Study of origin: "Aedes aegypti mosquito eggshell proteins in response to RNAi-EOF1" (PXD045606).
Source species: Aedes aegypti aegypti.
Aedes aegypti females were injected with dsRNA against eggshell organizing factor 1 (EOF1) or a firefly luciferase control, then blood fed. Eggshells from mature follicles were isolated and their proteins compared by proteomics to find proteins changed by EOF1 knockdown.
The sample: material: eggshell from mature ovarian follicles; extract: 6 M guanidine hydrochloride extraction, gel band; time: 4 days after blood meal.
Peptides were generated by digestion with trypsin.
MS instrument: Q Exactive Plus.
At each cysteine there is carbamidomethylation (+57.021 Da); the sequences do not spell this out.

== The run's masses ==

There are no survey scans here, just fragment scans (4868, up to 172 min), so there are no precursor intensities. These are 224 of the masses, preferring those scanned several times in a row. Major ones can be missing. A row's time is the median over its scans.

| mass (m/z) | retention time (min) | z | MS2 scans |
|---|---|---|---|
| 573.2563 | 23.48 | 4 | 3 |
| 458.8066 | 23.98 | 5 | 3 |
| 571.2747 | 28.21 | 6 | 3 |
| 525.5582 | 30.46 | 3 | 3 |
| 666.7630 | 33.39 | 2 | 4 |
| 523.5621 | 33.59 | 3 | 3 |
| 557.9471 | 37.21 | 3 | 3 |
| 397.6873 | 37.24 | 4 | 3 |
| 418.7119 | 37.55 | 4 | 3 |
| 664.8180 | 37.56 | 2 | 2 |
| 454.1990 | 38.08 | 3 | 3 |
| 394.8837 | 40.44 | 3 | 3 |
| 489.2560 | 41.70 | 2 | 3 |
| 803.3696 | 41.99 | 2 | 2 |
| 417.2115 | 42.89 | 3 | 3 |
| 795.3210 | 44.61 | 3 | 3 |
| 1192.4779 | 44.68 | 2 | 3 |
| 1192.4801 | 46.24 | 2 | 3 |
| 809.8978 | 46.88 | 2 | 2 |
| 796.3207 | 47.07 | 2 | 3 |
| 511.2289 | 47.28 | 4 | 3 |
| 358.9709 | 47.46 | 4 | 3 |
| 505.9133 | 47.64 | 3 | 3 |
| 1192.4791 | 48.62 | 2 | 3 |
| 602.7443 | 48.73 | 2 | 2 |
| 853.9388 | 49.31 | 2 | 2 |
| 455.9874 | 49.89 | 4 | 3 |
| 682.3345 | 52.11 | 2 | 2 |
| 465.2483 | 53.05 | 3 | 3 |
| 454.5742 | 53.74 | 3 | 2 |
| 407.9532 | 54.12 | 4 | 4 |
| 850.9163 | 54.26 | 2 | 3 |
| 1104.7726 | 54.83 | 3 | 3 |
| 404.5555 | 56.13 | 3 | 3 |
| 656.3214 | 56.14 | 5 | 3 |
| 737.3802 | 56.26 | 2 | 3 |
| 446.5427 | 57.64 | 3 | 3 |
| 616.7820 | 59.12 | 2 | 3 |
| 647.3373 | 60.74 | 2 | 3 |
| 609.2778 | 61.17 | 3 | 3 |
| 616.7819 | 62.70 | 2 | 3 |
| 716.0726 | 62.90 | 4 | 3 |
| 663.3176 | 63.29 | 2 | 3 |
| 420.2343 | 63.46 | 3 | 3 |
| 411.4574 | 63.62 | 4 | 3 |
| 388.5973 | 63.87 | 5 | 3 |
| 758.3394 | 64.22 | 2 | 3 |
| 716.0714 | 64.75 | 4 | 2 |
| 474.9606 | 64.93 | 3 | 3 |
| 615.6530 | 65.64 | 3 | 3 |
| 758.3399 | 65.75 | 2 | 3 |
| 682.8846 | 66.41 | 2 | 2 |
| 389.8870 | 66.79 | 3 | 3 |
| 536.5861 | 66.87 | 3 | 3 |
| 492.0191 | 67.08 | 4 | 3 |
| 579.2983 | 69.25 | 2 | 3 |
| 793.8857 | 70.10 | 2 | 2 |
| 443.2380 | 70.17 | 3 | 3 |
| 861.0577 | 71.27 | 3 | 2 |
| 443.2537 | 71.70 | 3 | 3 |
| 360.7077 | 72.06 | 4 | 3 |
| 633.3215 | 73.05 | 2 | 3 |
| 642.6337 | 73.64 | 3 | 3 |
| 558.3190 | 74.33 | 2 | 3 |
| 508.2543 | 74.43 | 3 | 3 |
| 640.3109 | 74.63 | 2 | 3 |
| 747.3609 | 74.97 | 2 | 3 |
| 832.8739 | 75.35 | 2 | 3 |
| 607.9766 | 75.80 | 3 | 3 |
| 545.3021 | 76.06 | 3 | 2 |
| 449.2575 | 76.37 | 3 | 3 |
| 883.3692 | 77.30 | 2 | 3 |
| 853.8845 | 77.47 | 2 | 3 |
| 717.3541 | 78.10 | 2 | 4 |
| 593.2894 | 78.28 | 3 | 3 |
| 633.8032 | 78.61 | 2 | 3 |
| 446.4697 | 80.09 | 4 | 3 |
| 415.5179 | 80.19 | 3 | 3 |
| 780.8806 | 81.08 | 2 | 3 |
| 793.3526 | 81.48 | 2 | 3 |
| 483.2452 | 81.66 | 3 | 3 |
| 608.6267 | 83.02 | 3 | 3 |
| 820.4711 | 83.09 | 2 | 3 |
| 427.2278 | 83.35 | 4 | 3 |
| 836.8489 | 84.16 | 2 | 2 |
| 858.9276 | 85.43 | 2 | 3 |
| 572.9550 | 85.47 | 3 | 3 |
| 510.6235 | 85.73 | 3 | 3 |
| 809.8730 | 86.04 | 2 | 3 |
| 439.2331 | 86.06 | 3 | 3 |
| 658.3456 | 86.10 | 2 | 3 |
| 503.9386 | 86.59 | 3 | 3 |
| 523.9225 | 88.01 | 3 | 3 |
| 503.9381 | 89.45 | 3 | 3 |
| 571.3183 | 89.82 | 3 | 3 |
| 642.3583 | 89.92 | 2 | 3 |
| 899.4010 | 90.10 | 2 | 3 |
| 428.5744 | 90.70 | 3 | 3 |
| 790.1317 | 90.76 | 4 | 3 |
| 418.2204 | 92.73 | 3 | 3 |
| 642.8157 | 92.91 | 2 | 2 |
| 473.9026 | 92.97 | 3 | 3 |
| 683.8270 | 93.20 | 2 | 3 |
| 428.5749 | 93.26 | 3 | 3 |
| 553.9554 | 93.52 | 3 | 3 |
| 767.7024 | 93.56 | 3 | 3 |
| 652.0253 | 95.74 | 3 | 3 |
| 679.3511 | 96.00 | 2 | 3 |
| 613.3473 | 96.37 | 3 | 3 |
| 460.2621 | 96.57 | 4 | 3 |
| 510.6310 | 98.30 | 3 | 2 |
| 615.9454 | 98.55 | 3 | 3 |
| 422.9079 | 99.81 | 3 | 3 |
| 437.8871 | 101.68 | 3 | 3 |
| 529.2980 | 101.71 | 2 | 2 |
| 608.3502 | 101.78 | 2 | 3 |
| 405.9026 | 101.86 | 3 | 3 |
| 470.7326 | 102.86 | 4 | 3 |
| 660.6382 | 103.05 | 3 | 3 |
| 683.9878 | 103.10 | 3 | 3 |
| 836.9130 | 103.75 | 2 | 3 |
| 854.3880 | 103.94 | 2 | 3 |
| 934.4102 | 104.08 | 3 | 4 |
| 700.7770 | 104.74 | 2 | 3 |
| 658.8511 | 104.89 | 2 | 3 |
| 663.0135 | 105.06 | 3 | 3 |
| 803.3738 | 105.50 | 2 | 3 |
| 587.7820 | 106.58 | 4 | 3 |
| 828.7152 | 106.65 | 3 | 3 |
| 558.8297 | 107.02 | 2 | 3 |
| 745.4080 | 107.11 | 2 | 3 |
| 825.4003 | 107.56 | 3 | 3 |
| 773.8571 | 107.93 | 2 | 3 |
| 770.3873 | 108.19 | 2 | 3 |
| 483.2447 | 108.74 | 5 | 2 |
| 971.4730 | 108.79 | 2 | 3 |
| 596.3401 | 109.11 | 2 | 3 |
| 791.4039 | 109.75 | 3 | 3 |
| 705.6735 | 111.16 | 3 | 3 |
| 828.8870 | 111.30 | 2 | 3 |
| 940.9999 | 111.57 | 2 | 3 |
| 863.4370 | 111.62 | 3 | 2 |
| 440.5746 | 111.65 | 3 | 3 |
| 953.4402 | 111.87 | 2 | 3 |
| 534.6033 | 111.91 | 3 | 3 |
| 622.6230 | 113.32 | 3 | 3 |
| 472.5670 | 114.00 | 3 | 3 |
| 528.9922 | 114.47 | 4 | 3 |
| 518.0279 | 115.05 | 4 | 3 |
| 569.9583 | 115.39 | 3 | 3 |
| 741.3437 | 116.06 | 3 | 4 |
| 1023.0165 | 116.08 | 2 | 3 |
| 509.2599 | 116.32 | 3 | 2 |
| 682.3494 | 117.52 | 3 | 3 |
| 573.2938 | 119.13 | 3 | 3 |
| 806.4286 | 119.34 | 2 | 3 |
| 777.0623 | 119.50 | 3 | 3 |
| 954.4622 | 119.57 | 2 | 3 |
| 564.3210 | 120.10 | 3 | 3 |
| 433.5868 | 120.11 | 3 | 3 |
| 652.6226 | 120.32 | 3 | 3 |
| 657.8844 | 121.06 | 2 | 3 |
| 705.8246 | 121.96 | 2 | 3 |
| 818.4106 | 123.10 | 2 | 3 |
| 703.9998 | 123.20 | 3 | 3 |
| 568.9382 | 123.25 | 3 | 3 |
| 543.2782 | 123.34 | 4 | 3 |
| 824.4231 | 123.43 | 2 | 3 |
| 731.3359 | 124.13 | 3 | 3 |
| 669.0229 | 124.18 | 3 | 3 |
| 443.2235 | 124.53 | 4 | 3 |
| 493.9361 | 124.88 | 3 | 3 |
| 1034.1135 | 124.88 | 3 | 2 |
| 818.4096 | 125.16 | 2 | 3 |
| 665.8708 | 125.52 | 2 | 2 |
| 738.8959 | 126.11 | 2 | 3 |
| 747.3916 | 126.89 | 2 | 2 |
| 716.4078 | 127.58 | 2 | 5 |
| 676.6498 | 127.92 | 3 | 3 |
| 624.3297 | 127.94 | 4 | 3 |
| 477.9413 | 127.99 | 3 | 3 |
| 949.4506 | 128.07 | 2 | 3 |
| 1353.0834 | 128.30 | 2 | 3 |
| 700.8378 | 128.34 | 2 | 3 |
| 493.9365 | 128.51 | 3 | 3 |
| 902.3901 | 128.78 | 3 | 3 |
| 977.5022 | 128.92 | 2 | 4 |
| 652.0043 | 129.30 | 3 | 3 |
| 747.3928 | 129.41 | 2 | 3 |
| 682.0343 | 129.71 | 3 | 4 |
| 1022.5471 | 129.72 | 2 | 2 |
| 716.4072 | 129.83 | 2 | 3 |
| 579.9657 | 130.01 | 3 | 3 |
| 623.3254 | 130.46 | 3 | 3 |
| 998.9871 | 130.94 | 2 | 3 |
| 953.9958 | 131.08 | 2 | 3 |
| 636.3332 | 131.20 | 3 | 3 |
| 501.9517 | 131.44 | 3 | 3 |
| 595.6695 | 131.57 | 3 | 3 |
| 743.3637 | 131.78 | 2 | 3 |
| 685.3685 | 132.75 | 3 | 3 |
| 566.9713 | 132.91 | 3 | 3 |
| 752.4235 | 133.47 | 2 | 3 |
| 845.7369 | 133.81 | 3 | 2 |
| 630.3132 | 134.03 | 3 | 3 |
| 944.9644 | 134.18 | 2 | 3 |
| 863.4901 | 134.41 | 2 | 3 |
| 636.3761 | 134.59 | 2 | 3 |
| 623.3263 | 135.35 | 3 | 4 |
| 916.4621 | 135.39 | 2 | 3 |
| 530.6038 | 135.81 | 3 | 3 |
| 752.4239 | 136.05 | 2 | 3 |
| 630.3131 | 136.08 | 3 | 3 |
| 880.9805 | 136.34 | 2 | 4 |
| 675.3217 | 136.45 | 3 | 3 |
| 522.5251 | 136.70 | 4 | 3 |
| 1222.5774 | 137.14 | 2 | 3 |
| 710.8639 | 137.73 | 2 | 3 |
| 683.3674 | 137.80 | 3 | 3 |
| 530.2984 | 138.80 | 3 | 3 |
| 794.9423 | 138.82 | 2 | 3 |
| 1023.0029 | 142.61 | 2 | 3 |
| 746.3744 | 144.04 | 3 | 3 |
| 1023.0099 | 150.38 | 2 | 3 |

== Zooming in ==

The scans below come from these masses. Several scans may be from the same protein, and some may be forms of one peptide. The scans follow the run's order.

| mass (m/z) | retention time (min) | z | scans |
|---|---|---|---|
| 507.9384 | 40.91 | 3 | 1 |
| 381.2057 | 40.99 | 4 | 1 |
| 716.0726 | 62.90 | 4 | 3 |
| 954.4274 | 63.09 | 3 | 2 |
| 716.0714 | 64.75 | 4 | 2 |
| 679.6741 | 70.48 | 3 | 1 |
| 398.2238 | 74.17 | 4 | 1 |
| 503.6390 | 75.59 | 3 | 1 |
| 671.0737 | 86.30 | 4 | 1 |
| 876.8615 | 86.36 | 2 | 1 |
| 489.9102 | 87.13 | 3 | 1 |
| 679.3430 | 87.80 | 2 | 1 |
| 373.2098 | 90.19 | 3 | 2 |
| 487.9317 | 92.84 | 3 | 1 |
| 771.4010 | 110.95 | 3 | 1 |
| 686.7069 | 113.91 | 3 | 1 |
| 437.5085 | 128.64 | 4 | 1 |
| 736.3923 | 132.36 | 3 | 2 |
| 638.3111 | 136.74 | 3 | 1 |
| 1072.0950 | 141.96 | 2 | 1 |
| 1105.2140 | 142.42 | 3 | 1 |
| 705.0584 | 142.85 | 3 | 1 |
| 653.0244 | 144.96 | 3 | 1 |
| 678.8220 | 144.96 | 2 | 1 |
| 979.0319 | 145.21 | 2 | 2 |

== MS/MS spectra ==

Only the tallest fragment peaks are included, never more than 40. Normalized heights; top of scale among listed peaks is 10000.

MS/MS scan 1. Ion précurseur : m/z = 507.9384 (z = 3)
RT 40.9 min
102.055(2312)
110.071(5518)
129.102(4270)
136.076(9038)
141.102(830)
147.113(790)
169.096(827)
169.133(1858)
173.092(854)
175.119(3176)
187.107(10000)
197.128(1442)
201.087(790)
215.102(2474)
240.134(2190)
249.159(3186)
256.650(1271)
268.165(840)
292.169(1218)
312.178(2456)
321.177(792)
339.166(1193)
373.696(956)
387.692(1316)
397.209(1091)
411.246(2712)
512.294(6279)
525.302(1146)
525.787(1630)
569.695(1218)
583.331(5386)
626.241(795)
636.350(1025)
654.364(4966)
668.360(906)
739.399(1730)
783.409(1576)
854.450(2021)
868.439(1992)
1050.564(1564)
Peaks accounted for:
175.12  y1
312.18  y2
411.25  y3
512.29  y4
256.65  y4++
583.33  y5
292.17  y5++
654.36  y6
783.41  y7
854.45  y8
1050.56  y10
525.79  y10++
215.10  b2
668.36  b6
739.40  b7
868.44  b8
187.11  a2
169.13  int. PV-CO
173.09  int. AT
197.13  int. PV
201.09  int. AE
268.17  int. PVA
397.21  int. PVAE
102.06  imm. E
110.07  imm. H
Suggested sequence: DVEKPVAEAATVHR
Match confidence: confident

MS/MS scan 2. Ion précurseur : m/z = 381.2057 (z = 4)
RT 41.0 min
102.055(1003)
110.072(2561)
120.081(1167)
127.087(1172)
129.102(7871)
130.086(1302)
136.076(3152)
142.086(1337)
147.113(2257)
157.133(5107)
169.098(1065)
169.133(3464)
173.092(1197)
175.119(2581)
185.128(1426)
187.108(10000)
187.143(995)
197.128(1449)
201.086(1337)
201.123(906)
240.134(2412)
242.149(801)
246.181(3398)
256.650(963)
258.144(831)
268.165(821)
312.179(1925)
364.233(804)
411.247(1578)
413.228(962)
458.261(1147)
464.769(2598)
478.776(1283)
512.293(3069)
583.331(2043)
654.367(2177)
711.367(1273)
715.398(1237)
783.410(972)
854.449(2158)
The same neutral mass as scan 1, at another charge and at about the same time. The peaks in common include that scan's y2, y3, y4, y4++, y5, y6, y7 and y8.
Peaks accounted for:
175.12  y1
312.18  y2
411.25  y3
512.29  y4
256.65  y4++
583.33  y5
654.37  y6
783.41  y7
854.45  y8
187.11  a2
268.17  int. PVA
102.06  imm. E
110.07  imm. H
Suggested sequence: DVEKPVAEAATVHR
Match confidence: confident

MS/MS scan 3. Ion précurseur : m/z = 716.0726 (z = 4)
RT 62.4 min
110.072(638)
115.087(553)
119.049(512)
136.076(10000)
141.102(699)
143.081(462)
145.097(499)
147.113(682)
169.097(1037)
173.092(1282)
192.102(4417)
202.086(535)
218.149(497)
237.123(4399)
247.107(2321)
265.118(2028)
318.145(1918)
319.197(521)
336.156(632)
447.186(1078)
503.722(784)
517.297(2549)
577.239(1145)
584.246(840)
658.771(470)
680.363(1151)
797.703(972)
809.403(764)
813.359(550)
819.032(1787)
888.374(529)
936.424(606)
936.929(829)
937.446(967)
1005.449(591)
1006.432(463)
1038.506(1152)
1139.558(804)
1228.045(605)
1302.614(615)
Peaks accounted for:
147.11  y1
218.15  y2
319.20  y3
517.30  y5
680.36  y6
809.40  y7
1038.51  y9
1139.56  y10
1302.61  y11
936.42  y16++
1228.05  y21++
819.03  y21+++
265.12  b2
336.16  b3
247.11  b2-H2O
318.15  b3-H2O
237.12  a2
115.09  int. AA-CO
141.10  int. AP-CO
143.08  int. AA
145.10  int. TA-CO
169.10  int. AP
173.09  int. TA
447.19  int. PAYD
584.25  int. PAYDH
110.07  imm. H
136.08  imm. Y
936.93  y16++ 13C
Suggested sequence: YTAAPAYDHPTSHM[Oxidation]YTTQEYPTTAK
Match confidence: confident

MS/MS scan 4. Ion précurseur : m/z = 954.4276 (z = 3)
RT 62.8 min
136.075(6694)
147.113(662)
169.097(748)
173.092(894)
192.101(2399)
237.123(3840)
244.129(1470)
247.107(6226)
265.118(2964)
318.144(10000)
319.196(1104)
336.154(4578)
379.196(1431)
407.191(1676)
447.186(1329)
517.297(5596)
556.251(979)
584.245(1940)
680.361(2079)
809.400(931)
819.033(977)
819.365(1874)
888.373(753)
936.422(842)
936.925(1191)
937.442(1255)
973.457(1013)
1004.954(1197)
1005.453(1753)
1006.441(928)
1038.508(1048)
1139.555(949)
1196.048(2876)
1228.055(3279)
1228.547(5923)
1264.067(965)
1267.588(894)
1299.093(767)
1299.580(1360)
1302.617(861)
Same neutral mass as scan 3, at another charge and at about the same time. Shared peaks include that scan's y5, y6, y7, y9, y10, y11, y16++ and y21++.
Peaks accounted for:
147.11  y1
319.20  y3
517.30  y5
680.36  y6
809.40  y7
1038.51  y9
1139.56  y10
1302.62  y11
936.42  y16++
1004.95  y17++
1228.06  y21++
265.12  b2
336.15  b3
407.19  b4
1196.05  y21-CH4SO++
247.11  b2-H2O
318.14  b3-H2O
237.12  a2
379.20  a4
169.10  int. AP
173.09  int. TA
244.13  int. TAA
447.19  int. PAYD
584.25  int. PAYDH
136.08  imm. Y
936.93  y16++ 13C
1005.45  y17++ 13C
1228.55  y21++ 13C
Suggested sequence: YTAAPAYDHPTSHM[Oxidation]YTTQEYPTTAK
Match confidence: confident

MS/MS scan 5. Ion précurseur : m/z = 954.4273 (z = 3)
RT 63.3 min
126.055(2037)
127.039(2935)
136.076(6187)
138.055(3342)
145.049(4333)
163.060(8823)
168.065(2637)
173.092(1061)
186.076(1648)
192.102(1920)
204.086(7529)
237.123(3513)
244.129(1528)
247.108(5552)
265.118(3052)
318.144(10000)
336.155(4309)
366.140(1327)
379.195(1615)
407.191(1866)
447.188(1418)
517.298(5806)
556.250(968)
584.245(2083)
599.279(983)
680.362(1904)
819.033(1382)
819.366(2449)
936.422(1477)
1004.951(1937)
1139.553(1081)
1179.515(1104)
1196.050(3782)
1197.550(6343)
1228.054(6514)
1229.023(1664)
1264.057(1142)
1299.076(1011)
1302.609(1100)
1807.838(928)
Same precursor as scan 4. Shared peaks include scan 4's b4, y5, y6, y10, y11, y16++, y17++ and y21++.
Peaks accounted for:
517.30  y5
680.36  y6
1139.55  y10
1302.61  y11
936.42  y16++
1004.95  y17++
1179.52  y20++
1228.05  y21++
1299.08  y23++
265.12  b2
336.16  b3
407.19  b4
1807.84  y16-CH4SO
1196.05  y21-CH4SO++
247.11  b2-H2O
318.14  b3-H2O
237.12  a2
379.20  a4
173.09  int. TA
244.13  int. TAA
447.19  int. PAYD
584.25  int. PAYDH
136.08  imm. Y
Suggested sequence: YTAAPAYDHPTSHM[Oxidation]YTTQEYPTTAK
Match confidence: fairly confident

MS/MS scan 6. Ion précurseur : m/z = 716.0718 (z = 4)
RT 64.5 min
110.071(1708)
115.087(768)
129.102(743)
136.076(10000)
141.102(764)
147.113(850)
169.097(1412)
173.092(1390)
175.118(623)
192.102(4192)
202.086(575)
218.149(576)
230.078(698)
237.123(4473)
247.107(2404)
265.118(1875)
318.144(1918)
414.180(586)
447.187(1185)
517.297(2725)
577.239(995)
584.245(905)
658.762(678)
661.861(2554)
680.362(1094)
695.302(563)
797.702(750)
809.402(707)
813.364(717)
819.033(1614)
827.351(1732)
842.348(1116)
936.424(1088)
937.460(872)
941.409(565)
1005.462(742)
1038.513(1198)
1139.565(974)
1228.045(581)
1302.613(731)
The same neutral mass as scan 5, at another charge. Recurring here: that scan's b2, y5, y6, y10, y11, y16++ and y21++.
Peaks accounted for:
147.11  y1
218.15  y2
517.30  y5
680.36  y6
809.40  y7
937.46  y8
1038.51  y9
1139.57  y10
1302.61  y11
936.42  y16++
1228.05  y21++
819.03  y21+++
265.12  b2
129.10  y1-H2O
247.11  b2-H2O
318.14  b3-H2O
237.12  a2
141.10  int. AP-CO
169.10  int. AP
173.09  int. TA
447.19  int. PAYD
584.25  int. PAYDH
110.07  imm. H
136.08  imm. Y
Suggested sequence: YTAAPAYDHPTSHM[Oxidation]YTTQEYPTTAK
Match confidence: confident

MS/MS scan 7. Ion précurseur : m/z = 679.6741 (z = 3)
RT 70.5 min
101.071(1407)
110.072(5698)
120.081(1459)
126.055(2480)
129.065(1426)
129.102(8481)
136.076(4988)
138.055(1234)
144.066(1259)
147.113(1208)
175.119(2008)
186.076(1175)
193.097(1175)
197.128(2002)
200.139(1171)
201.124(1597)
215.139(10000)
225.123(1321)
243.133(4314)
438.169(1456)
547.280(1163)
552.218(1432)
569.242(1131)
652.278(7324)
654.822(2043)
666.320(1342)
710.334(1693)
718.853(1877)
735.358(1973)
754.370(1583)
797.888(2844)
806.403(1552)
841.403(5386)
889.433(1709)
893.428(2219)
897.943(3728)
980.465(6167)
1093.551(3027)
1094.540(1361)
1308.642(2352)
Peaks accounted for:
175.12  y1
547.28  y4
735.36  y6
806.40  y7
893.43  y8
980.47  y9
1093.55  y10
1308.64  y12
654.82  y12++
718.85  y13++
754.37  y14++
797.89  y15++
841.40  y16++
897.94  y17++
243.13  b2
710.33  y13-NH3++
889.43  y17-NH3++
225.12  b2-H2O
215.14  a2
201.12  int. LS
101.07  imm. Q
Suggested sequence: EILSSAQSQLSSASTDKER
Match confidence: confident

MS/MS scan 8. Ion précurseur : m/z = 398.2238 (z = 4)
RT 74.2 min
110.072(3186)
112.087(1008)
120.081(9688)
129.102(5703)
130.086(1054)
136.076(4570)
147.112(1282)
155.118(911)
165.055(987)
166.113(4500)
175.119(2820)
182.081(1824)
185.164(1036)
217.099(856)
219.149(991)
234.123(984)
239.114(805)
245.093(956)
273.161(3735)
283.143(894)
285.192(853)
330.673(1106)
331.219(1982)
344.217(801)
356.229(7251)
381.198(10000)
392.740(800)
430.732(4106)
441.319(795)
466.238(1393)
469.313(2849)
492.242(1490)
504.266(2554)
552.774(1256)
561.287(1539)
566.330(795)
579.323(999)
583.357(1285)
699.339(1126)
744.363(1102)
Peaks accounted for:
175.12  y1
331.22  y2
166.11  y2++
273.16  y4++
330.67  y5++
381.20  y6++
430.73  y7++
504.27  y8++
561.29  y9++
285.19  b3
356.23  b4
469.31  b5
583.36  b6
744.36  y6-NH3
552.77  y9-NH3++
566.33  b6-NH3
441.32  a5
112.09  imm. R-NH3
120.08  imm. F
Suggested sequence: KGVAINFVTDVDRR
Match confidence: confident

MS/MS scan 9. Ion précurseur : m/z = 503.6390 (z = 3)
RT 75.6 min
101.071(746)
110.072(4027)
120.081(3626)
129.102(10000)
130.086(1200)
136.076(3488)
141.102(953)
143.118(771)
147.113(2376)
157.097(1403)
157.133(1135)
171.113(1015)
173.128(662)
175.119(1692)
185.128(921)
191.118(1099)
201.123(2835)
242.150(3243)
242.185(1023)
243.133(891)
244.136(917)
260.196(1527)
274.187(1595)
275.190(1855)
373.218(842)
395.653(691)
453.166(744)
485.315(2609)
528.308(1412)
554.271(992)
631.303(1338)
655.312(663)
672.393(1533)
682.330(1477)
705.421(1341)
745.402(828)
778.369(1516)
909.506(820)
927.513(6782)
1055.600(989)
Peaks accounted for:
147.11  y1
672.39  y6
927.51  y9
1055.60  y10
528.31  y10++
705.42  y14++
157.10  b2
130.09  y1-NH3
909.51  y9-H2O
129.10  a2
242.19  a3
242.15  int. GLA
Suggested sequence: VGLAIKPGTPVETVK
Match confidence: fairly confident

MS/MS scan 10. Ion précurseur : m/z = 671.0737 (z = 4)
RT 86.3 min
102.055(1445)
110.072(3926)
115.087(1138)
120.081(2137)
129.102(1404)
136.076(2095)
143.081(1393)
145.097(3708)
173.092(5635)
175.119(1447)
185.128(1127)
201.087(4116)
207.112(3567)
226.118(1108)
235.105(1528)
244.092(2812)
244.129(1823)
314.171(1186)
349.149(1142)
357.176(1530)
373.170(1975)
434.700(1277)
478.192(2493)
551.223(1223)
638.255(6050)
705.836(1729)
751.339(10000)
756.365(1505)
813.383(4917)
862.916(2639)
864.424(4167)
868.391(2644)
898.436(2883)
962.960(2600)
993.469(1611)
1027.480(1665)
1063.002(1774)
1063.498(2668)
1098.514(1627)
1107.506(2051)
Peaks accounted for:
175.12  y1
868.39  y7
434.70  y7++
705.84  y12++
756.37  y13++
813.38  y14++
862.92  y15++
898.44  y16++
962.96  y17++
1027.48  y18++
1063.00  y19++
1098.51  y20++
173.09  b2
244.13  b3
373.17  b4
226.12  b3-H2O
145.10  a2
115.09  int. AA-CO
143.08  int. AA
185.13  int. IA
201.09  int. AE
314.17  int. AEI
102.06  imm. E
110.07  imm. H
1063.50  y19++ 13C
Suggested sequence: TAAEIAAEEAVNTGTLRDPQHDSER
Match confidence: confident
Probably mixed in: SFNEILSECSR (2+), giving b3 349.15, b4 478.19, y4 551.22, y5 638.26, y6 751.34, y7 864.42, y8 993.47, y9 1107.51

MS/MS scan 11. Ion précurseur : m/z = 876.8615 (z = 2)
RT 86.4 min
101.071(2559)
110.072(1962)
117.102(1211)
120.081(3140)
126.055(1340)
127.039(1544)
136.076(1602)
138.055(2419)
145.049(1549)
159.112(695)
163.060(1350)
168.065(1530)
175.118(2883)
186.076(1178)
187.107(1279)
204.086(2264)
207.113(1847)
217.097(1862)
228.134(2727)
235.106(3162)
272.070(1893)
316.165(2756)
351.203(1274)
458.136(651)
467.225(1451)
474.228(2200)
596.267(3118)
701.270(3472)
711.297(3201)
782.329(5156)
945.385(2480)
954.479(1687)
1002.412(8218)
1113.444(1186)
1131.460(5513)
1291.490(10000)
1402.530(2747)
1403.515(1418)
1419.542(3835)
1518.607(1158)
Peaks accounted for:
175.12  y1
467.23  y3
596.27  y4
711.30  y5
782.33  y6
945.39  y7
1002.41  y8
1131.46  y9
1291.49  y10
1419.54  y11
1518.61  y12
235.11  b2
1113.44  y9-H2O
1402.53  y11-NH3
701.27  y11-H2O++
217.10  b2-H2O
316.17  b3-H2O
207.11  a2
159.11  int. SV-CO
187.11  int. SV
228.13  int. VQ
101.07  imm. Q
120.08  imm. F
136.08  imm. Y
Suggested sequence: FSVQCEGYADEYER
Match confidence: confident

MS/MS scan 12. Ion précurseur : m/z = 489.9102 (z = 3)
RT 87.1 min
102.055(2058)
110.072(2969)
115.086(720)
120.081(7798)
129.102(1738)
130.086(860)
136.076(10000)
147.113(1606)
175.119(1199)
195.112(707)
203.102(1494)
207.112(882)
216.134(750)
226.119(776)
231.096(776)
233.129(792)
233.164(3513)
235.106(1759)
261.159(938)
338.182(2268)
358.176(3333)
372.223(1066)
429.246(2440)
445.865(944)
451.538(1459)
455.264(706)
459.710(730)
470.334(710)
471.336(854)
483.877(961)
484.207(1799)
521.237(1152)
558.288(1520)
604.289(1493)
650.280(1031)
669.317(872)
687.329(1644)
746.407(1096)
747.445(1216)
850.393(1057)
Peaks accounted for:
147.11  y1
372.22  y3
429.25  y4
558.29  y5
687.33  y6
850.39  y7
604.29  y10++
261.16  b2
455.26  b4
129.10  y1-H2O
130.09  y1-NH3
669.32  y6-H2O
233.16  a2
195.11  int. PP
226.12  int. PQ
358.18  int. PPY
521.24  int. PPYY
650.28  int. PPYYE
102.06  imm. E
120.08  imm. F
136.08  imm. Y
Suggested sequence: FIPPYYEEGPQK
Match confidence: confident

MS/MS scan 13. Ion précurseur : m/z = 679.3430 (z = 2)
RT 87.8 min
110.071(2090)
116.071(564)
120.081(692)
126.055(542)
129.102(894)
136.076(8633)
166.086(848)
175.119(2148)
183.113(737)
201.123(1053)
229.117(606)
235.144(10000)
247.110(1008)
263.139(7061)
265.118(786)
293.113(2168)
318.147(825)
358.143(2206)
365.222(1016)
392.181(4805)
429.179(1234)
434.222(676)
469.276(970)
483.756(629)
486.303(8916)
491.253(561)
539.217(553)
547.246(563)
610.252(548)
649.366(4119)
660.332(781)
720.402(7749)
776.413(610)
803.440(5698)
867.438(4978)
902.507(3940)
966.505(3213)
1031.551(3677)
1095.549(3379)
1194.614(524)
Peaks accounted for:
175.12  y1
486.30  y4
649.37  y5
720.40  y6
867.44  y7
434.22  y7++
966.51  y8
483.76  y8++
1095.55  y9
263.14  b2
392.18  b3
491.25  b4
469.28  y4-NH3
803.44  y7-CH4SO
902.51  y8-CH4SO
1031.55  y9-CH4SO
1194.61  y10-CH4SO
235.14  a2
201.12  int. EV-CO
229.12  int. EV
247.11  int. VM[Oxidation]
265.12  int. YE-CO
293.11  int. YE
318.15  int. VM[Oxidation]A
539.22  int. YEVM[Oxidation]
136.08  imm. Y
Suggested sequence: VYEVM[Oxidation]AYPTIR
Match confidence: confident

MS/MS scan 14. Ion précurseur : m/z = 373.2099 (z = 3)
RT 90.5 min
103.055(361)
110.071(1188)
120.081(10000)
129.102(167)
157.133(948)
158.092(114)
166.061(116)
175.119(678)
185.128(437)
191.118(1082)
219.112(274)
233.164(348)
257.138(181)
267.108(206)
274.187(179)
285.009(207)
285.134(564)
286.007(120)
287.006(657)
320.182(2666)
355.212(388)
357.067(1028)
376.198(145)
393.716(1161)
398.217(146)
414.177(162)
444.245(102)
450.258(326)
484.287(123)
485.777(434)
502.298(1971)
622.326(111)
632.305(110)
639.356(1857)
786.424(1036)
Peaks accounted for:
175.12  y1
274.19  y2
502.30  y4
639.36  y5
320.18  y5++
786.42  y6
393.72  y6++
450.26  y7++
485.78  y8++
219.11  b2
158.09  y1-NH3
484.29  y4-H2O
622.33  y5-NH3
191.12  a2
157.13  int. AL-CO
185.13  int. AL
257.14  int. FH-CO
267.11  int. HE
285.13  int. FH
398.22  int. LFH
414.18  int. FHE
110.07  imm. H
120.08  imm. F
Suggested sequence: FALFHEVVR
Match confidence: confident

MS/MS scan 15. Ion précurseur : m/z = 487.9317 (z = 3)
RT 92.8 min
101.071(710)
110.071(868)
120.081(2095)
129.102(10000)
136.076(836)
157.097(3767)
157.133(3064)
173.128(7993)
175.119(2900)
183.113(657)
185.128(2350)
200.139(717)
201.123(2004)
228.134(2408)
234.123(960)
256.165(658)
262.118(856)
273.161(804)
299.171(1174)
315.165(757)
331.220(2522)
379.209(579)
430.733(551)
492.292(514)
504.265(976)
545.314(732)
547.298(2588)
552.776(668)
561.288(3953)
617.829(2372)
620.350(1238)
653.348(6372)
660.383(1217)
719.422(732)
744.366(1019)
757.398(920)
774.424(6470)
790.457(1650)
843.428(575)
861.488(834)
Compared with scan 8, the neutral mass is about 128.09 Da lighter. Recurring here: that scan's y1, y2, y4++, y7++, y8++ and y9++. Moved by the same mass: scan 8's b3 to 157.10 (b2 here), b4 to 228.13 (b3 here).
Peaks accounted for:
175.12  y1
331.22  y2
545.31  y4
273.16  y4++
430.73  y7++
504.27  y8++
561.29  y9++
617.83  y10++
653.35  y11++
157.10  b2
228.13  b3
744.37  y6-NH3
843.43  y7-NH3
552.78  y9-NH3++
129.10  a2
200.14  a3
157.13  int. AI-CO
173.13  int. VT-CO
183.11  int. VT-H2O
185.13  int. AI
201.12  int. VT
234.12  int. NF-CO
262.12  int. NF
299.17  int. AIN
120.08  imm. F
Suggested sequence: GVAINFVTDVDRR
Match confidence: confident

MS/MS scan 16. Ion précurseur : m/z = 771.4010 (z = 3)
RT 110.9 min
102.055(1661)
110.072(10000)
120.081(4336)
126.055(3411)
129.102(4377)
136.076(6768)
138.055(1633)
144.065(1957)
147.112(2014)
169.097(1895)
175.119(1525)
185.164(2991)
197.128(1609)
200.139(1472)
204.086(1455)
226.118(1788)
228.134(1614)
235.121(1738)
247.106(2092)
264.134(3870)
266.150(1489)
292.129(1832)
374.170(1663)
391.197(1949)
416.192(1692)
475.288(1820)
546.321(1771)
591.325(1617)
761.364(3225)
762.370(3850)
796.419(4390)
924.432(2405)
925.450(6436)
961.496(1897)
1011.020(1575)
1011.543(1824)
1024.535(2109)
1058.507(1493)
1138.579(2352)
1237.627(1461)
Peaks accounted for:
147.11  y1
475.29  y4
546.32  y5
796.42  y7
925.45  y8
1024.54  y9
1138.58  y10
1237.63  y11
961.50  y17++
1011.02  y18++
292.13  b2
391.20  b3
129.10  y1-H2O
374.17  b3-NH3
1058.51  b9-NH3
264.13  a2
200.14  int. LN-CO
228.13  int. LN
102.06  imm. E
136.08  imm. Y
Suggested sequence: QYVLNAEKEVNVESYASQIK
Match confidence: fairly confident

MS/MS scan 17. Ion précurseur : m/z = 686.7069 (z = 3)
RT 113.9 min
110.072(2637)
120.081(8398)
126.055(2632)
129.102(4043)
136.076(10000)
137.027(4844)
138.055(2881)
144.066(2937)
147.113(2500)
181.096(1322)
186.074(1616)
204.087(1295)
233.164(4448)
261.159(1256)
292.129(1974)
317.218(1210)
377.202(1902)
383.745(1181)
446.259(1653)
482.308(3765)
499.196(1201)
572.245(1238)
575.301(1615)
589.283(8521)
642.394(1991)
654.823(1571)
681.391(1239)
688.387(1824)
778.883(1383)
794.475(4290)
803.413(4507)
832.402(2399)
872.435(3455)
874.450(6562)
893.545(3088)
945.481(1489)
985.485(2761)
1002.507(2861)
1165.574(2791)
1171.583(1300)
Peaks accounted for:
147.11  y1
317.22  y3
446.26  y4
575.30  y5
688.39  y6
803.41  y7
874.45  y8
1002.51  y9
1165.57  y10
794.48  b8
893.55  b9
129.10  y1-H2O
985.49  y9-NH3
136.08  imm. Y
Suggested sequence: IKELGPGVVYQADLEEAVK
Match confidence: confident

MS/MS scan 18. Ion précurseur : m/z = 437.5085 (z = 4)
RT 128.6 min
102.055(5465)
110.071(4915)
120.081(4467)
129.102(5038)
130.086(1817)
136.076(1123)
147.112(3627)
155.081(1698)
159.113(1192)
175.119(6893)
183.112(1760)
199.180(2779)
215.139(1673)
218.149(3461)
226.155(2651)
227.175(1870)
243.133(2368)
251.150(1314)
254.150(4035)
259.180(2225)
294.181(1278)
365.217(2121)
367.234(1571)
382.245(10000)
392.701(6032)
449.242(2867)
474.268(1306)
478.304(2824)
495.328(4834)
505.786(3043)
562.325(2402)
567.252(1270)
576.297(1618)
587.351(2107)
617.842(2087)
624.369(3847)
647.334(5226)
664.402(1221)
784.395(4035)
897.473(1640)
Peaks accounted for:
147.11  y1
218.15  y2
576.30  y5
647.33  y6
784.40  y7
392.70  y7++
897.47  y8
449.24  y8++
505.79  y9++
562.33  y10++
226.16  b2
382.25  b4
495.33  b5
624.37  b6
129.10  y1-H2O
130.09  y1-NH3
617.84  y11-H2O++
365.22  b4-NH3
183.11  b4-NH3++
478.30  b5-NH3
155.08  int. PG
199.18  int. LL-CO
215.14  int. LE-CO
227.18  int. LL
243.13  int. LE
251.15  int. LH
254.15  int. PGV
367.23  int. PGVL
102.06  imm. E
110.07  imm. H
Suggested sequence: KPGVLELLLHATQEAK
Match confidence: confident

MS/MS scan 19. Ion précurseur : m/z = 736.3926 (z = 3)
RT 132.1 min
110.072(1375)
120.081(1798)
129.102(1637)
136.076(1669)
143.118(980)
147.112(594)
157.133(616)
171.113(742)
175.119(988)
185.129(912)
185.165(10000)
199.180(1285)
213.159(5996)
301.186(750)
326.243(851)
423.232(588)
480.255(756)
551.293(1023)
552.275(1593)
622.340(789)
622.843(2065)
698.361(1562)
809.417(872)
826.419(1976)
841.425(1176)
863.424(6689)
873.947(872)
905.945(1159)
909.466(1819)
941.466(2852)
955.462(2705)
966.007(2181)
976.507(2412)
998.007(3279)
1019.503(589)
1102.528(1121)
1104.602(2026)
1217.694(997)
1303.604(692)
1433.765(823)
Peaks accounted for:
175.12  y1
423.23  y3
552.28  y4
863.42  y7
976.51  y8
1104.60  y9
1217.69  y10
1433.77  y12
841.43  y14++
905.95  y15++
941.47  y16++
998.01  y17++
213.16  b2
326.24  b3
873.95  y15-CH4SO++
909.47  y16-CH4SO++
966.01  y17-CH4SO++
185.17  a2
157.13  int. IA-CO
185.13  int. IA
120.08  imm. F
Suggested sequence: VIIAETM[Oxidation]SEIKLPVDEFTR
Match confidence: confident

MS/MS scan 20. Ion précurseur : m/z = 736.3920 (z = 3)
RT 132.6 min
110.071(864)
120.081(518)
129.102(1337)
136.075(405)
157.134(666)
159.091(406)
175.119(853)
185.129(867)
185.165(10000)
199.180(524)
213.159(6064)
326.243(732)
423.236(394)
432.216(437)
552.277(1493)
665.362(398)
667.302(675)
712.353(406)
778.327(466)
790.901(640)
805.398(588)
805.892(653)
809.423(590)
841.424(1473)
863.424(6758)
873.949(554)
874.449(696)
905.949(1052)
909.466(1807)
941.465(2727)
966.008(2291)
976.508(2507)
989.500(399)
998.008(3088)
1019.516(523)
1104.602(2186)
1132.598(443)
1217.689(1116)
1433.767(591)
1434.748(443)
Same precursor as scan 19. Shared peaks include that scan's y8, y9, y10, y12, y14++, y15++, y16++ and y17++.
Peaks accounted for:
175.12  y1
423.24  y3
552.28  y4
667.30  y5
863.42  y7
432.22  y7++
976.51  y8
1104.60  y9
1217.69  y10
1433.77  y12
790.90  y13++
841.42  y14++
905.95  y15++
941.47  y16++
998.01  y17++
213.16  b2
326.24  b3
809.42  y14-CH4SO++
873.95  y15-CH4SO++
909.47  y16-CH4SO++
966.01  y17-CH4SO++
989.50  y17-NH3++
185.17  a2
157.13  int. IA-CO
185.13  int. IA
120.08  imm. F
874.45  y15-CH4SO++ 13C
Suggested sequence: VIIAETM[Oxidation]SEIKLPVDEFTR
Match confidence: confident

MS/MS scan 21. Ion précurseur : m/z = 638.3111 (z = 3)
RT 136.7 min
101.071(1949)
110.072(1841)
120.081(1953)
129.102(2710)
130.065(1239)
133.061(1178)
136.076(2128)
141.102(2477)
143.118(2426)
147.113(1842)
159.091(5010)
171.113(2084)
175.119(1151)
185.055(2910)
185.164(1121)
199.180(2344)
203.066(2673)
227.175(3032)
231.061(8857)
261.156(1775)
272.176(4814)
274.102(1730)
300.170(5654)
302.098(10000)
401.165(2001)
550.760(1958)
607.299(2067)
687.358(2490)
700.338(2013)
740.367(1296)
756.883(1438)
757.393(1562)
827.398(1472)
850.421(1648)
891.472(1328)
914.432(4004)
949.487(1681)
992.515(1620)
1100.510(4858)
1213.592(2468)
Peaks accounted for:
147.11  y1
261.16  y2
740.37  y6
827.40  y7
914.43  y8
1100.51  y9
550.76  y9++
1213.59  y10
607.30  y10++
756.88  y12++
231.06  b2
302.10  b3
401.17  b4
129.10  y1-H2O
203.07  a2
274.10  a3
143.12  int. AV-CO
171.11  int. AV
272.18  int. LW-CO
300.17  int. LW
110.07  imm. H
159.09  imm. W
Suggested sequence: DDAVLWLWSSHNEVNK
Match confidence: confident

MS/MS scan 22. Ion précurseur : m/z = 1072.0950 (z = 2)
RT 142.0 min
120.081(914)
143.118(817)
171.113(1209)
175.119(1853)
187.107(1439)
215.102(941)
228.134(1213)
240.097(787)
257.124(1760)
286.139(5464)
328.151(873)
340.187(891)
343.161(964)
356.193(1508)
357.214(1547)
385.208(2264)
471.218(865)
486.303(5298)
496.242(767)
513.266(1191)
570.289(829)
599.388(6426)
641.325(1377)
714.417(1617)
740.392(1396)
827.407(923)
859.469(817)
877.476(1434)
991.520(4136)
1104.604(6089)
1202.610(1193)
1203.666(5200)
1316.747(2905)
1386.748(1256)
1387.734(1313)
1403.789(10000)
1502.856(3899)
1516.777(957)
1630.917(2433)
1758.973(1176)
Peaks accounted for:
175.12  y1
486.30  y4
599.39  y5
714.42  y6
877.48  y7
991.52  y8
1104.60  y9
1203.67  y10
1316.75  y11
1403.79  y12
1502.86  y13
1630.92  y14
1758.97  y15
171.11  b2
286.14  b3
385.21  b4
513.27  b5
641.33  b6
740.39  b7
859.47  y7-H2O
496.24  b5-NH3
143.12  a2
357.21  a4
187.11  int. VS
215.10  int. DV
228.13  int. VQ
257.12  int. QQ
343.16  int. DVQ
356.19  int. VQQ
471.22  int. DVQQ
Suggested sequence: GIDVQQVSLVINYDLPTLR
Match confidence: confident

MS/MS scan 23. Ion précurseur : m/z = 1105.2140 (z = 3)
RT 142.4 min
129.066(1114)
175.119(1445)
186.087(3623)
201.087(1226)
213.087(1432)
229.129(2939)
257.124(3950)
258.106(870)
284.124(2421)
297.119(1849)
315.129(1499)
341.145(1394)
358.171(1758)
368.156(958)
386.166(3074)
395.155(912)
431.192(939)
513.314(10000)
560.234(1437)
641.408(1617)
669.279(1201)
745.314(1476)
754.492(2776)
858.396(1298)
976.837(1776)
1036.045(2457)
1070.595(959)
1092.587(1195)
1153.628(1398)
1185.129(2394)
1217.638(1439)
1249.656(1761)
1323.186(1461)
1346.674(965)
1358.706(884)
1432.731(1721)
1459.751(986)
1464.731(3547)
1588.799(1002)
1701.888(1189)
Peaks accounted for:
175.12  y1
513.31  y4
641.41  y5
754.49  y6
1070.60  y9
1217.64  y10
1346.67  y11
1459.75  y12
1588.80  y13
1701.89  y14
1036.05  y18++
1092.59  y19++
1185.13  y21++
1249.66  y22++
1323.19  y23++
1358.71  y24++
1464.73  y26++
129.07  b2
186.09  b3
257.12  b4
386.17  b5
669.28  b8
1153.63  y10-CH4SO
368.16  b5-H2O
229.13  a4
358.17  a5
201.09  int. AE
213.09  int. PD
258.11  int. GAE
284.12  int. PDA
297.12  int. EGQ-H2O
315.13  int. EGQ
431.19  int. PDAF
560.23  int. PDAFE
Suggested sequence: AGGAEPDAFEGQIGQAILELEM[Oxidation]NSDLKPQLR
Match confidence: confident

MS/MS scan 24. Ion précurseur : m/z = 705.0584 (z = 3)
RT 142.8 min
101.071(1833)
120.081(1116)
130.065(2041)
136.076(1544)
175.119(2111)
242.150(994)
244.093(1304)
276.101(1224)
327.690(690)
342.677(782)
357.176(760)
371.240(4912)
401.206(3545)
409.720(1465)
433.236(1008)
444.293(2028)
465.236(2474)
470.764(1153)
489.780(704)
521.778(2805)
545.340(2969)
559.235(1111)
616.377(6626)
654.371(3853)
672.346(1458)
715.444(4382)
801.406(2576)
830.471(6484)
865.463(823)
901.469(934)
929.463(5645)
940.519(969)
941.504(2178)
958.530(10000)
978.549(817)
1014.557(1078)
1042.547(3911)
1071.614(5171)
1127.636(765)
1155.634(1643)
Peaks accounted for:
175.12  y1
444.29  y4
545.34  y5
616.38  y6
715.44  y7
830.47  y8
958.53  y9
1071.61  y10
371.24  b3
654.37  b5
327.69  b5++
801.41  b6
401.21  b6++
929.46  b7
465.24  b7++
1042.55  b8
521.78  b8++
1155.63  b9
940.52  y9-H2O
941.50  y9-NH3
470.76  y9-H2O++
865.46  b7-CH4SO
978.55  b8-CH4SO
901.47  a7
1014.56  a8
1127.64  a9
242.15  int. QL
244.09  int. QD
276.10  int. M[Oxidation]Q
357.18  int. IQD
559.24  int. PWM[Oxidation]Q
101.07  imm. Q
Suggested sequence: RITPWM[Oxidation]QLIQDVATGLVR
Match confidence: confident

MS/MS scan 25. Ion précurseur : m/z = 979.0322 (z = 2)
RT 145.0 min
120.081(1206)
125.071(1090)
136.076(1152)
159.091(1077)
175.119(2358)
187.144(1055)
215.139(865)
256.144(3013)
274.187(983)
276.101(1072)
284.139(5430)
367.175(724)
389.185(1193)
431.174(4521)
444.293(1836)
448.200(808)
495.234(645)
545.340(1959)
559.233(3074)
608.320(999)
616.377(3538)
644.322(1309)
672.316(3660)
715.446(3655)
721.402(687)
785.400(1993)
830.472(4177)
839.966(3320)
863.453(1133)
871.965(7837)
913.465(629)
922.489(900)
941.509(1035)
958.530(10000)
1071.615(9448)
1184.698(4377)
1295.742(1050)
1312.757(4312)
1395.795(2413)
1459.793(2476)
Relative to scan 24, the neutral mass is about 156.10 Da lighter. Shared peaks include that scan's y1, y4, y5, y6, y7, y8, y9 and y10. Moved by the same mass: scan 24's b3 to 215.14 (b2 here).
Peaks accounted for:
175.12  y1
274.19  y2
444.29  y4
545.34  y5
616.38  y6
715.45  y7
830.47  y8
958.53  y9
1071.62  y10
1184.70  y11
1312.76  y12
1459.79  y13
871.97  y15++
922.49  y16++
215.14  b2
941.51  y9-NH3
1295.74  y12-NH3
1395.80  y13-CH4SO
839.97  y15-CH4SO++
863.45  y15-NH3++
187.14  a2
256.14  int. PW-CO
276.10  int. M[Oxidation]Q
284.14  int. PW
389.19  int. M[Oxidation]QL
431.17  int. PWM[Oxidation]
559.23  int. PWM[Oxidation]Q
672.32  int. PWM[Oxidation]QL
785.40  int. PWM[Oxidation]QLI
159.09  imm. W
Suggested sequence: ITPWM[Oxidation]QLIQDVATGLVR
Match confidence: confident

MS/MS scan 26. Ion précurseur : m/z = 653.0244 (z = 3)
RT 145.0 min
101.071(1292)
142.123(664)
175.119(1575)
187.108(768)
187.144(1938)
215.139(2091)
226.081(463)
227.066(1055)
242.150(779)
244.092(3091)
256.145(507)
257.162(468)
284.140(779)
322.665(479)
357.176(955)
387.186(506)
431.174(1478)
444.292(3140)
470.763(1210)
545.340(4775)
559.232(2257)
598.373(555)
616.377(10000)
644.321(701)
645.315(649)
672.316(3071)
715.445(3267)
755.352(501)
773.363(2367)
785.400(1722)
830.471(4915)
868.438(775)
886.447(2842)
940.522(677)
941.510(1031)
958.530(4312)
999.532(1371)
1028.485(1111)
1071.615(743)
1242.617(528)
Same neutral mass as scan 25, at another charge and at about the same time. Shared peaks include that scan's y1, y4, y5, y6, y7, y8, y9 and y10.
Peaks accounted for:
175.12  y1
444.29  y4
545.34  y5
616.38  y6
715.45  y7
830.47  y8
958.53  y9
1071.62  y10
215.14  b2
773.36  b6
886.45  b7
999.53  b8
1242.62  b10
257.16  y2-NH3
940.52  y9-H2O
941.51  y9-NH3
470.76  y9-H2O++
755.35  b6-H2O
868.44  b7-H2O
187.14  a2
242.15  int. QL
244.09  int. QD
256.15  int. PW-CO
284.14  int. PW
357.18  int. IQD
387.19  int. DVAT
431.17  int. PWM[Oxidation]
559.23  int. PWM[Oxidation]Q
672.32  int. PWM[Oxidation]QL
785.40  int. PWM[Oxidation]QLI
101.07  imm. Q
Suggested sequence: ITPWM[Oxidation]QLIQDVATGLVR
Match confidence: confident

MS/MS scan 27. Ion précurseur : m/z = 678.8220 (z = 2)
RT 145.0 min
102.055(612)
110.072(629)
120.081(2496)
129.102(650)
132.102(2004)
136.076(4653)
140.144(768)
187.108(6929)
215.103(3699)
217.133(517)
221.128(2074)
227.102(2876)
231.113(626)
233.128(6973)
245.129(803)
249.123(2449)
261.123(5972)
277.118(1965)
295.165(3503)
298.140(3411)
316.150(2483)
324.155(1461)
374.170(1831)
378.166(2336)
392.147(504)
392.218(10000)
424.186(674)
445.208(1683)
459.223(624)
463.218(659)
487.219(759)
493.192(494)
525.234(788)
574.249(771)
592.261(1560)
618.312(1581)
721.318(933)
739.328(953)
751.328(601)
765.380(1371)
Peaks accounted for:
132.10  y1
295.17  y2
392.22  y3
618.31  y5
765.38  y6
215.10  b2
316.15  b3
463.22  b4
592.26  b5
739.33  b6
298.14  b3-H2O
445.21  b4-H2O
574.25  b5-H2O
721.32  b6-H2O
187.11  a2
217.13  int. FP-CO
221.13  int. TF-CO
227.10  int. PE
231.11  int. TF-H2O
233.13  int. PY-CO
245.13  int. FP
249.12  int. TF
261.12  int. PY
277.12  int. FE
324.16  int. PEP
374.17  int. EFP
378.17  int. TFE
424.19  int. FEF
487.22  int. PEPY
525.23  int. TFEF
102.06  imm. E
120.08  imm. F
136.08  imm. Y
Suggested sequence: DVTFEFPEPYL
Match confidence: confident

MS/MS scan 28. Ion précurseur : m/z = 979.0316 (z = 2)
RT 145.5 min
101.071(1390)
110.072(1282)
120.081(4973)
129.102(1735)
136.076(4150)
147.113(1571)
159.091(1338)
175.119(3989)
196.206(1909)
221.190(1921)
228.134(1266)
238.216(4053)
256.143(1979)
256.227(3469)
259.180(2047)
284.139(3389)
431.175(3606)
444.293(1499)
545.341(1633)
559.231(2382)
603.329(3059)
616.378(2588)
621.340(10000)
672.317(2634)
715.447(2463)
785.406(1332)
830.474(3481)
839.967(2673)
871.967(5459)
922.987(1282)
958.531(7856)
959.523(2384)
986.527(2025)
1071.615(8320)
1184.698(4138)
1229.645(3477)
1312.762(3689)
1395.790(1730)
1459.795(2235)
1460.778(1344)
The same precursor as scan 25. Recurring here: scan 25's y7, y8, y9, y10, y11, y12, y13 and y15++.
Peaks accounted for:
175.12  y1
444.29  y4
545.34  y5
616.38  y6
715.45  y7
830.47  y8
958.53  y9
1071.62  y10
1184.70  y11
1312.76  y12
1459.80  y13
871.97  y15++
1395.79  y13-CH4SO
839.97  y15-CH4SO++
431.18  int. PWM[Oxidation]
559.23  int. PWM[Oxidation]Q
672.32  int. PWM[Oxidation]QL
785.41  int. PWM[Oxidation]QLI
101.07  imm. Q
159.09  imm. W
Suggested sequence: ITPWM[Oxidation]QLIQDVATGLVR
Match confidence: confident

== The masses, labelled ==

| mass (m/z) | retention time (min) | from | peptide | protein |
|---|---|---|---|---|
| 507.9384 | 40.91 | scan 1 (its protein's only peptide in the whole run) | DVEKPVAEAATVHR | Small ribosomal subunit protein uS10 (Q0IEM2) (rests on one peptide) |
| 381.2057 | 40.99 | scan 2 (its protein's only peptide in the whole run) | DVEKPVAEAATVHR | Small ribosomal subunit protein uS10 (Q0IEM2) (rests on one peptide) |
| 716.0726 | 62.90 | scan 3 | YTAAPAYDHPTSHM[Oxidation]YTTQEYPTTAK | Protein yellow (Q174P5) |
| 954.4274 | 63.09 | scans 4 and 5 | YTAAPAYDHPTSHM[Oxidation]YTTQEYPTTAK | Protein yellow (Q174P5) |
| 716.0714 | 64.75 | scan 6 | YTAAPAYDHPTSHM[Oxidation]YTTQEYPTTAK | Protein yellow (Q174P5) |
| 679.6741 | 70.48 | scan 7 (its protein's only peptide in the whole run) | EILSSAQSQLSSASTDKER | ATP synthase F(1) complex subunit delta, mitochondrial (Q17I03) (rests on one peptide) |
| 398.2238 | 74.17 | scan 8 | KGVAINFVTDVDRR | Eukaryotic initiation factor 4A (A6KW71) |
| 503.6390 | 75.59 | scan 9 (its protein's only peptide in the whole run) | VGLAIKPGTPVETVK | Ribulose-phosphate 3-epimerase (A0A1S4FQG0) (rests on one peptide) |
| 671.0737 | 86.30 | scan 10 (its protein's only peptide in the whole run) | TAAEIAAEEAVNTGTLRDPQHDSER | Cytochrome b-c1 complex subunit Rieske, mitochondrial (Q17EQ1) (rests on one peptide) |
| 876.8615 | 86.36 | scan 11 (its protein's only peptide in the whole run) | FSVQCEGYADEYER | AAEL003525-PA (Q0IG39) (rests on one peptide) |
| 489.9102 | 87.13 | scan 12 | FIPPYYEEGPQK | Sulfhydryl oxidase (Q16N96) |
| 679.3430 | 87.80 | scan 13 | VYEVM[Oxidation]AYPTIR | Sulfhydryl oxidase (Q16N96) |
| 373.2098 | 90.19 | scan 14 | FALFHEVVR | Sulfhydryl oxidase (Q16N96) |
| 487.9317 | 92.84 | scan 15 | GVAINFVTDVDRR | Eukaryotic initiation factor 4A (A6KW71) |
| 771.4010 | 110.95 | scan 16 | QYVLNAEKEVNVESYASQIK | Sulfhydryl oxidase (Q16N96) |
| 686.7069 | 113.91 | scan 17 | IKELGPGVVYQADLEEAVK | Sulfhydryl oxidase (Q16N96) |
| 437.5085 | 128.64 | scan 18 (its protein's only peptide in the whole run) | KPGVLELLLHATQEAK | Uncharacterized protein (A0A6I8U691) (rests on one peptide) |
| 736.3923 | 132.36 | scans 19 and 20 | VIIAETM[Oxidation]SEIKLPVDEFTR | Sulfhydryl oxidase (Q16N96) |
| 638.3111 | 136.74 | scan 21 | DDAVLWLWSSHNEVNK | Sulfhydryl oxidase (Q16N96) |
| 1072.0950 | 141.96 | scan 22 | GIDVQQVSLVINYDLPTLR | Eukaryotic initiation factor 4A (A6KW71) |
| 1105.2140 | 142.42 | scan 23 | AGGAEPDAFEGQIGQAILELEM[Oxidation]NSDLKPQLR | 40S ribosomal protein S7 (A0A1S4FMG3) |
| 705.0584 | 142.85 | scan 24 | RITPWM[Oxidation]QLIQDVATGLVR | AAEL004516-PA (A0A1S4F7U2) |
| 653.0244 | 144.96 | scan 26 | ITPWM[Oxidation]QLIQDVATGLVR | AAEL004516-PA (A0A1S4F7U2) |
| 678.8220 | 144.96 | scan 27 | DVTFEFPEPYL | 40S ribosomal protein S7 (A0A1S4FMG3) |
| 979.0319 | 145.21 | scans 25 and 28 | ITPWM[Oxidation]QLIQDVATGLVR | AAEL004516-PA (A0A1S4F7U2) |

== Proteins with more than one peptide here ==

- Scans 8, 15 and 22: 3 peptides of Eukaryotic initiation factor 4A (AaeL_AAEL013359, A6KW71). These scans cover residues 333-351 and 367-380 of its 404 residues.
- Scans 12, 13, 14, 16, 17, 19, 20 and 21: 7 peptides of Sulfhydryl oxidase (AaeL_AAEL012054, Q16N96). These scans cover residues 127-149, 251-269, 321-348, 386-405 and 497-512 of its 651 residues.
- Scans 23 and 27: 2 peptides of 40S ribosomal protein S7 (AaeL_AAEL009496, A0A1S4FMG3). These scans cover residues 10-40 and 182-192 of its 192 residues.
- Scans 24, 25, 26 and 28: 2 peptides of AAEL004516-PA (AaeL_AAEL004516, A0A1S4F7U2). These scans cover residues 250-267 of its 295 residues.